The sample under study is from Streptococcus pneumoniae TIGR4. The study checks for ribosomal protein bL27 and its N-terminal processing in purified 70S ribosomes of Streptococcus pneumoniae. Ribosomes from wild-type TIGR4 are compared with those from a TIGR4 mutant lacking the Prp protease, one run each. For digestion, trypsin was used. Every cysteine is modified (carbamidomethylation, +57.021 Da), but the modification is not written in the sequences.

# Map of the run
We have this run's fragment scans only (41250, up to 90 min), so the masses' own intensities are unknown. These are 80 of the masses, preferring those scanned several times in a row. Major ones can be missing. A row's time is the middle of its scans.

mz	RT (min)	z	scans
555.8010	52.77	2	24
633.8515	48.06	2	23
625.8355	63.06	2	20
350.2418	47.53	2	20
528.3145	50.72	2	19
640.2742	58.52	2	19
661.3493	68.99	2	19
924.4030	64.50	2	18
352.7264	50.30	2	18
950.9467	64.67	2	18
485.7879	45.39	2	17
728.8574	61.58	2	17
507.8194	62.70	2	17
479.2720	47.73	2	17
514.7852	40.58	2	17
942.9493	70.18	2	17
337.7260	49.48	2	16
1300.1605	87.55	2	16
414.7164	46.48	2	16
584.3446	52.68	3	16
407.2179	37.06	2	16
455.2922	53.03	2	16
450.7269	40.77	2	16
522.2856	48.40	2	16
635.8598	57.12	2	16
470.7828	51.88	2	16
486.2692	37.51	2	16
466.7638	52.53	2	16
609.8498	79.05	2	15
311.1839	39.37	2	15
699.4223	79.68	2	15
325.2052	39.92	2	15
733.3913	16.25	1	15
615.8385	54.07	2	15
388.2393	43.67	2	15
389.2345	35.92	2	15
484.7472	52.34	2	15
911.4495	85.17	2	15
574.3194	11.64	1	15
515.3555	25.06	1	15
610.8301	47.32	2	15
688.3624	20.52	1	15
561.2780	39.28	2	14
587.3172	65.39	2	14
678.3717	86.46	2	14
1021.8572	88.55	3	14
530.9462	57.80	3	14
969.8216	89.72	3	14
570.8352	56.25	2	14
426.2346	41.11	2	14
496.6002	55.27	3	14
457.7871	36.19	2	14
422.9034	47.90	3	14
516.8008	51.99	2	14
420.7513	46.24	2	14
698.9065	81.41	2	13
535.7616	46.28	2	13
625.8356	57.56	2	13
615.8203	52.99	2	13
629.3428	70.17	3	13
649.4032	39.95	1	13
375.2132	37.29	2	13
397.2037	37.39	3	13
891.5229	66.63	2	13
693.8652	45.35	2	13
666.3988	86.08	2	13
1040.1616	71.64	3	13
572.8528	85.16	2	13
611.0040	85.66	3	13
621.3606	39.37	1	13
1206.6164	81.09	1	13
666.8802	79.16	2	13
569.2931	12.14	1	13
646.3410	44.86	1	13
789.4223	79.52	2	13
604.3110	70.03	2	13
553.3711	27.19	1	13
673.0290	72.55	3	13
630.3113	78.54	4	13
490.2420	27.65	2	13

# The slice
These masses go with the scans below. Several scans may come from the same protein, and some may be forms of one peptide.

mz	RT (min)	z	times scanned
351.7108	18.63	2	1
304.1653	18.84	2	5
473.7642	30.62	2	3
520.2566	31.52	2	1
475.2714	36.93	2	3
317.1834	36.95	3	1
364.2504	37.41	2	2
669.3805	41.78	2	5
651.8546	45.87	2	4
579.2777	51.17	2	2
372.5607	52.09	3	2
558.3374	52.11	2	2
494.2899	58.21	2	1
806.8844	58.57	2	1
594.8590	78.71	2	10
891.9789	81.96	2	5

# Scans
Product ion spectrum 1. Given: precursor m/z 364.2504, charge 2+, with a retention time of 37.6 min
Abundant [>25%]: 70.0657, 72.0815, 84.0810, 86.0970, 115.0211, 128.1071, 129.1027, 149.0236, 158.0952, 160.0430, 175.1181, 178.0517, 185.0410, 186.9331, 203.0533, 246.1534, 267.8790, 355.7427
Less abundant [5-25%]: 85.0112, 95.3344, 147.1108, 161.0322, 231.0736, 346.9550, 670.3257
Possible identities: no reliable match

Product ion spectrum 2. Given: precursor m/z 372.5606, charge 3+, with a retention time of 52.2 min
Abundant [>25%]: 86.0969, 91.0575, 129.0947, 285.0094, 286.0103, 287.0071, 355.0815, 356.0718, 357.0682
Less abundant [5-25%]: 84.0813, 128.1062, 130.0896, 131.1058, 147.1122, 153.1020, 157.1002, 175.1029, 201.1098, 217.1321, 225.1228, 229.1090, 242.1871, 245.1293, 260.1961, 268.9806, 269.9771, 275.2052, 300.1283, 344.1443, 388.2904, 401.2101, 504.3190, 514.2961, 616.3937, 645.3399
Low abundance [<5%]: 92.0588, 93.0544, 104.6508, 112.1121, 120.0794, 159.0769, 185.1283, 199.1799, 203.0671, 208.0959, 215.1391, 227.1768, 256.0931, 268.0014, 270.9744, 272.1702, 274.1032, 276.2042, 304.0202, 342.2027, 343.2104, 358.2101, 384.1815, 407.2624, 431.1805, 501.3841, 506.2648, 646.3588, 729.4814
Possible identities: {"IASDLDIIKK": 0.99}
Peak labels: imm. L/I at 86.0969, imm. K-NH3 at 84.0813, y(2) at 275.2052, y(1) at 147.1122, y(5) at 616.3937, y(3) at 388.2904, y(4) at 501.3841, y(6) at 729.4814, b(2) at 185.1283

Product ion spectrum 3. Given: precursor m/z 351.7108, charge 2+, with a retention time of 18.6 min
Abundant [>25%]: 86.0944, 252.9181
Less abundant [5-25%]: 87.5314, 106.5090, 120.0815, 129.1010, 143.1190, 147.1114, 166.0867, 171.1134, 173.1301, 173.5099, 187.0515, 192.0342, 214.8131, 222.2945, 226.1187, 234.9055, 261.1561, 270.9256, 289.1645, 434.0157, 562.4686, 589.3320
Possible identities: {"LGASINK": 0.75, "other": 0.25}
Peak labels: imm. L/I at 86.0944, y(2) at 261.1561, b(2) at 171.1134, y(1)-H2O at 129.1010, y(6) at 589.3320, y(1) at 147.1114, a(2) at 143.1190

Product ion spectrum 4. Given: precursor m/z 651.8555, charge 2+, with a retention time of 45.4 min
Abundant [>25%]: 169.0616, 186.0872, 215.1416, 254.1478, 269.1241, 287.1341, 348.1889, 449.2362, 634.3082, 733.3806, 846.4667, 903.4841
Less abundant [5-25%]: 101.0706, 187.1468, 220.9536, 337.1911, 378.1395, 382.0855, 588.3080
Possible identities: {"GQTLGLVGQTGSGK": 0.99}
Peak labels: y(7) at 634.3082, b(2) at 186.0872, b(3)-H2O at 269.1241, y(10) at 903.4841, y(8) at 733.3806, b(2)-NH3 at 169.0616, y(5) at 449.2362, b(3) at 287.1341, y(4) at 348.1889, y(9) at 846.4667, imm. Q at 101.0706

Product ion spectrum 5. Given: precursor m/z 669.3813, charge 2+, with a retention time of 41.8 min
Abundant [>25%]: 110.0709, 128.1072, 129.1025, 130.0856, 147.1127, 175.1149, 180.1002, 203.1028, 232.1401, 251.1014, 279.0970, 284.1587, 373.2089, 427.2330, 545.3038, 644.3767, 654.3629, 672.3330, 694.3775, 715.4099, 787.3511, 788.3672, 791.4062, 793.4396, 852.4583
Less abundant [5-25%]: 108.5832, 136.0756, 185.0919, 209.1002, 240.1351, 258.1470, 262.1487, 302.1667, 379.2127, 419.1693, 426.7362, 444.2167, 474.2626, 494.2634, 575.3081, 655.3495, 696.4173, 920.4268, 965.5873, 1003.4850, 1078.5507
Possible identities: {"TTVALHAVAQAQK": 0.99}
Peak labels: y(8) at 852.4583, b(3)-H2O at 284.1587, imm. H at 110.0709, y(7) at 715.4099, b(4) at 373.2089, y(1)-NH3 at 130.0856, y(5) at 545.3038, b(2) at 203.1028, y(1)-H2O at 129.1025, y(1) at 147.1127, y(6) at 644.3767, b(7) at 694.3775, b(2)-H2O at 185.0919, b(3) at 302.1667, y(8)++ at 426.7362, y(2)-NH3 at 258.1470, y(4) at 474.2626

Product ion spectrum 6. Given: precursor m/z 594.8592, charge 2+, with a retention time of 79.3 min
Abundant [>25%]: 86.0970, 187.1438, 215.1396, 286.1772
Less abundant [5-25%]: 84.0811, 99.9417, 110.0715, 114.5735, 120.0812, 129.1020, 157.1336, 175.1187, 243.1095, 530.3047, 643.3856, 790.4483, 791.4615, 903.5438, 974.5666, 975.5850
Possible identities: {"TIAIFINQLR": 0.99}
Peak labels: a(2) at 187.1438, b(2) at 215.1396, b(3) at 286.1772, imm. L/I at 86.0970, y(6) at 790.4483, y(8) at 974.5666, y(5) at 643.3856, y(4) at 530.3047, imm. F at 120.0812, y(1) at 175.1187, y(7) at 903.5438, int(NQ) at 243.1095

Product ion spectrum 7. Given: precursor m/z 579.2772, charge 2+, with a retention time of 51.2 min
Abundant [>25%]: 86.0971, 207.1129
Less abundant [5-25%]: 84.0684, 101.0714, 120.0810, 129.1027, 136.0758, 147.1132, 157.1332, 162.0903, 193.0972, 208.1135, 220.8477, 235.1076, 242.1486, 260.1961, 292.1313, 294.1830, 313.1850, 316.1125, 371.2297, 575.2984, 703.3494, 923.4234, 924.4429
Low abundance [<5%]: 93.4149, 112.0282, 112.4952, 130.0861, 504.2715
Possible identities: {"SFGYQADELK": 0.99}
Peak labels: a(2) at 207.1129, imm. L/I at 86.0971, imm. F at 120.0810, y(5) at 575.2984, b(2) at 235.1076, b(3) at 292.1313, imm. Y at 136.0758, y(1) at 147.1132, y(1)-H2O at 129.1027, imm. Q at 101.0714, y(6) at 703.3494, y(3)-H2O at 371.2297, int(ADE) at 316.1125, y(2) at 260.1961, y(1)-NH3 at 130.0861, y(4) at 504.2715

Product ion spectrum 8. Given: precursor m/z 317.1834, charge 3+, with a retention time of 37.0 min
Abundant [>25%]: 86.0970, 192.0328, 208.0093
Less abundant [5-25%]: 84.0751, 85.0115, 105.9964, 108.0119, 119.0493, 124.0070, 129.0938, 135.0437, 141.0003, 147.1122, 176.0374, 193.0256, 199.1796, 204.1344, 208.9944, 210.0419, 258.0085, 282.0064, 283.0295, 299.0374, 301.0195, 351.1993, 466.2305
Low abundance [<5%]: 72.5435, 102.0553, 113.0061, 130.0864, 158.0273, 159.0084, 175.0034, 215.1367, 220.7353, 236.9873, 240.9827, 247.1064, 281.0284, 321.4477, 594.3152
Possible identities: {"LIEKDFGK": 0.99}
Peak labels: imm. L/I at 86.0970, y(2) at 204.1344, a(2) at 199.1796, y(1) at 147.1122, y(4) at 466.2305, y(3) at 351.1993, y(1)-NH3 at 130.0864, y(5) at 594.3152, imm. E at 102.0553

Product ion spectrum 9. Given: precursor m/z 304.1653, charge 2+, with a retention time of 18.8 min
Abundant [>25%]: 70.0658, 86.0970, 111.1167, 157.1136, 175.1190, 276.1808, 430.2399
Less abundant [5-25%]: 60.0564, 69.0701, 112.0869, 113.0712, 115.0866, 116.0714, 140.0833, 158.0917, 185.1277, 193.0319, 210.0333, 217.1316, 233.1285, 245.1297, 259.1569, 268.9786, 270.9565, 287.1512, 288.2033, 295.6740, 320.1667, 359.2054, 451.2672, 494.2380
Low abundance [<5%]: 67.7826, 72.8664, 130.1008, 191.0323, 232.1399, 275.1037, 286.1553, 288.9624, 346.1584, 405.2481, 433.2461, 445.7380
Possible identities: not identified

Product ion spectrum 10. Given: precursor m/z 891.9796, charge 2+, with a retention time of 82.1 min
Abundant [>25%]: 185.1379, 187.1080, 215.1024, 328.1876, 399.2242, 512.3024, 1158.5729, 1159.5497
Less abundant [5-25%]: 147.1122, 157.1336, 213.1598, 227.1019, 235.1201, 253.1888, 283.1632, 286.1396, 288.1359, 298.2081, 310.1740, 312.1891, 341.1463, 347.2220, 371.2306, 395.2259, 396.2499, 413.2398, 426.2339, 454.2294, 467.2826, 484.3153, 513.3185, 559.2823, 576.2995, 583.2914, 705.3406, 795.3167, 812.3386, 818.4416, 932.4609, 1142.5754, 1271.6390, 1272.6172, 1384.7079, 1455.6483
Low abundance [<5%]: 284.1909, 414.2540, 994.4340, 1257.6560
Possible identities: {"DVLALLPENIENDSIK": 0.99}
Peak labels: b(4) at 399.2242, y(10) at 1158.5729, b(3) at 328.1876, b(2) at 215.1024, a(2) at 187.1080, b(5) at 512.3024, int(PEN) at 341.1463, y(11) at 1271.6390, y(5) at 576.2995, y(6) at 705.3406, int(LPEN) at 454.2294, a(5) at 484.3153, y(12) at 1384.7079, a(4) at 371.2306, y(8) at 932.4609, int(PE) at 227.1019, int(VL) at 213.1598, b(3)-H2O at 310.1740, y(1) at 147.1122, y(3) at 347.2220, y(5)-NH3 at 559.2823, y(7) at 818.4416

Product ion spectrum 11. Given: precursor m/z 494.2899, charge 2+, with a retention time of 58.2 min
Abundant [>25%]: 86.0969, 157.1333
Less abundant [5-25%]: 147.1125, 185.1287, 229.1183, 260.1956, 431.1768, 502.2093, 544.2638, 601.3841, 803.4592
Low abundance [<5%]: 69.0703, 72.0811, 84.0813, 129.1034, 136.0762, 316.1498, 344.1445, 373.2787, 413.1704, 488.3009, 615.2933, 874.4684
Compared with scan 2, this peptide measures about 128.09 Da lighter. Recurring here: that scan's b(2) and y(1). Shifted by that mass: scan 2's y(3) to 260.1956 (y(2) here), y(5) to 488.3009 (y(4) here), y(6) to 601.3841 (y(5) here).
Possible identities: {"IASDLDIIK": 0.99}
Peak labels: imm. L/I at 86.0969, a(2) at 157.1333, int(SDLD) at 431.1768, b(2) at 185.1287, y(2) at 260.1956, y(7) at 803.4592, y(1) at 147.1125, y(5) at 601.3841, int(DL) at 229.1183, int(SDL) at 316.1498, y(8) at 874.4684, y(3) at 373.2787, int(DLD) at 344.1445, y(4) at 488.3009, imm. K-NH3 at 84.0813, b(6) at 615.2933

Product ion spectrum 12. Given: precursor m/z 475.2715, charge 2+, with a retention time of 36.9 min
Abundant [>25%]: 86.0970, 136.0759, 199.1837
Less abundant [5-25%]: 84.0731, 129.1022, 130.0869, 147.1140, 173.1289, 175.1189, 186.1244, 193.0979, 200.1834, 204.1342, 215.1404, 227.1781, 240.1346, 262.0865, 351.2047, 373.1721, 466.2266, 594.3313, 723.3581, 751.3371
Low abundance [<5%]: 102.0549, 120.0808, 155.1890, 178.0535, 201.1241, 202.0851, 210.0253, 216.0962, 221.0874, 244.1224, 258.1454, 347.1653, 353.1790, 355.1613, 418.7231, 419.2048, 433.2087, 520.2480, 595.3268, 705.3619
Same neutral mass as scan 8, at another charge and at about the same time. The peaks in common include scan 8's y(1), y(2), y(3) and y(4).
Possible identities: {"LIEKDFGK": 0.99}
Peak labels: imm. L/I at 86.0970, a(2) at 199.1837, y(3) at 351.2047, y(1)-H2O at 129.1022, y(4) at 466.2266, y(6) at 723.3581, y(1) at 147.1140, y(2) at 204.1342, y(5) at 594.3313, b(2) at 227.1781, int(EK-H2O) at 240.1346, y(1)-NH3 at 130.0869, int(EKD) at 373.1721, y(2)-H2O at 186.1244, y(6)-H2O at 705.3619, imm. F at 120.0808, y(6)-H2O++ at 353.1790, y(7)++ at 418.7231, int(EK) at 258.1454, imm. E at 102.0549, int(EKD-H2O) at 355.1613

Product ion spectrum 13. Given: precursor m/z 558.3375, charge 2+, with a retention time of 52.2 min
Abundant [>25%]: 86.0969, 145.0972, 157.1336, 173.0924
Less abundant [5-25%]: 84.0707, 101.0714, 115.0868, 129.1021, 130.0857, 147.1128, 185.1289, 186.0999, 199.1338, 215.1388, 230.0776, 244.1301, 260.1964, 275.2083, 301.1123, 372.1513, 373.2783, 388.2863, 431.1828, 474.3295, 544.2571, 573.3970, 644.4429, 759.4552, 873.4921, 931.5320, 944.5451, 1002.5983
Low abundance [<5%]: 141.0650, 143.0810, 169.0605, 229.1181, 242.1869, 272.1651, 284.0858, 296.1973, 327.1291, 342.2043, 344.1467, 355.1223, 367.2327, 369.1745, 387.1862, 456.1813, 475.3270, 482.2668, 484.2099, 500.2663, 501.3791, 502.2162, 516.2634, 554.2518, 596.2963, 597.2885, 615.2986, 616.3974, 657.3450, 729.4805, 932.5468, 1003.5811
The same neutral mass as scan 2, in a different charge state and at about the same time. Shared peaks include that scan's b(2), y(1), y(2), y(3), y(4), y(5) and y(6).
Possible identities: {"IASDLDIIKK": 0.99}
Peak labels: imm. L/I at 86.0969, a(2) at 157.1336, b(2) at 185.1289, y(1) at 147.1128, y(1)-H2O at 129.1021, y(2) at 275.2083, y(8) at 931.5320, y(1)-NH3 at 130.0857, y(9) at 1002.5983, y(3) at 388.2863, b(3) at 272.1651, b(6) at 615.2986, y(6) at 729.4805, b(6)-H2O at 597.2885, y(5) at 616.3974, b(4)-H2O at 369.1745, int(LDI) at 342.2043, y(4) at 501.3791, b(5)-H2O at 482.2668, b(5) at 500.2663, b(4) at 387.1862, int(DLD) at 344.1467
Probably co-isolated: TAANDAVTLIK (2+, m/z 558.82): b(2) at 173.0924, b(3) at 244.1301, y(2) at 260.1964, y(3) at 373.2783, y(4) at 474.3295, y(5) at 573.3970, y(9) at 944.5451

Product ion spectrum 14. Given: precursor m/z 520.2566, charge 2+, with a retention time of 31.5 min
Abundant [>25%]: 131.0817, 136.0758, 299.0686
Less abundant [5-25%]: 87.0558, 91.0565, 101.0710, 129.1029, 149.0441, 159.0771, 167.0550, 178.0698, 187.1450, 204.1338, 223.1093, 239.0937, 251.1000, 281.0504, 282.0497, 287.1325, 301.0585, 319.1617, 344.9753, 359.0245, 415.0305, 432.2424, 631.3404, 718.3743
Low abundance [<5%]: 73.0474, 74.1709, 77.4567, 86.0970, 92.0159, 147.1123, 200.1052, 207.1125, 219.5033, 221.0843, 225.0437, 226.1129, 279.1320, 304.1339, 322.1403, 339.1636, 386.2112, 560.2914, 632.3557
Possible identities: {"FSSLASDQGK": 0.35, "other": 0.65}
Peak labels: y(2) at 204.1338, y(7) at 718.3743, imm. Q at 101.0710, y(1)-H2O at 129.1029, a(2) at 207.1125, b(3) at 322.1403, y(1) at 147.1123, imm. L/I at 86.0970, b(3)-H2O at 304.1339

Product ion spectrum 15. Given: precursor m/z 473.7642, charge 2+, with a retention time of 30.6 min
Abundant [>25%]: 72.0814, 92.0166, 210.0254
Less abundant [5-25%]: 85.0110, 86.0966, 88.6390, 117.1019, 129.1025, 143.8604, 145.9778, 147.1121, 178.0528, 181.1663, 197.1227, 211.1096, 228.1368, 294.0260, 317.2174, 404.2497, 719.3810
Possible identities: {"VQESVSGIK": 0.99}
Peak labels: imm. V at 72.0814, y(4) at 404.2497, imm. L/I at 86.0966, y(1) at 147.1121, b(2)-NH3 at 211.1096, y(1)-H2O at 129.1025, b(2) at 228.1368, y(3) at 317.2174

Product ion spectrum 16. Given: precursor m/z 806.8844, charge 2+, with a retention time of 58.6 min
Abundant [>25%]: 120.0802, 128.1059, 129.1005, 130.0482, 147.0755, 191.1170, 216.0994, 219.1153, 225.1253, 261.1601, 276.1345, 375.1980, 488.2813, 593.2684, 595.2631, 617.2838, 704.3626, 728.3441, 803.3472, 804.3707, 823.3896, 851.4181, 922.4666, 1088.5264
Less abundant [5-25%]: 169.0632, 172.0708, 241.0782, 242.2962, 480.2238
Possible identities: {"AFGESQAAFSELNNK": 0.99}
Peak labels: imm. F at 120.0802, a(2) at 191.1170, y(8) at 922.4666, y(3) at 375.1980, y(7) at 851.4181, y(4) at 488.2813, y(6) at 704.3626, b(2) at 219.1153, b(3) at 276.1345, int(SQ) at 216.0994, y(2) at 261.1601

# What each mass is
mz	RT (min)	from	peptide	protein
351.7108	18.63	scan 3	LGASINK (uncertain)	recA, if the peptide is right
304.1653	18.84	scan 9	unassigned	-
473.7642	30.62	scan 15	VQESVSGIK	ABC transporter, ATP-binding/permease protein (A0A0H2URH6)
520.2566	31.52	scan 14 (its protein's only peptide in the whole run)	FSSLASDQGK (only a guess)	eng, if the peptide is right (rests on one peptide)
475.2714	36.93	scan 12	LIEKDFGK	recA
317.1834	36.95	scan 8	LIEKDFGK	recA
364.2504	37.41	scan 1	unassigned	-
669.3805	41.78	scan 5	TTVALHAVAQAQK	recA
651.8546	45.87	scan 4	GQTLGLVGQTGSGK	ABC transporter, ATP-binding/permease protein (A0A0H2URH6)
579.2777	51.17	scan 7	SFGYQADELK	ABC transporter, ATP-binding/permease protein (A0A0H2URH6)
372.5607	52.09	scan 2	IASDLDIIKK	recA
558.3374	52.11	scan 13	IASDLDIIKK	recA
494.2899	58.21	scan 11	IASDLDIIK	recA
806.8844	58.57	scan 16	AFGESQAAFSELNNK	ABC transporter, ATP-binding/permease protein (A0A0H2URH6)
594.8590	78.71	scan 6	TIAIFINQLR	recA
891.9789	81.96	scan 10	DVLALLPENIENDSIK	Acetoin dehydrogenase complex, E2 component, dihydrolipoamide acetyltransferase (A0A0H2UQ85)

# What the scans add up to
- Scans 2, 5, 6, 8, 11, 12 and 13: 5 peptides of Protein RecA (recA, P0A451). These scans cover residues 29-36, 86-98, 200-209 and 294-303 of its 388 residues. Scan 3 may belong here too.
- Scans 4, 7, 15 and 16: 4 peptides of ABC transporter, ATP-binding/permease protein (SP_1840, A0A0H2URH6). These scans cover residues 185-208, 212-221 and 361-374 of its 581 residues.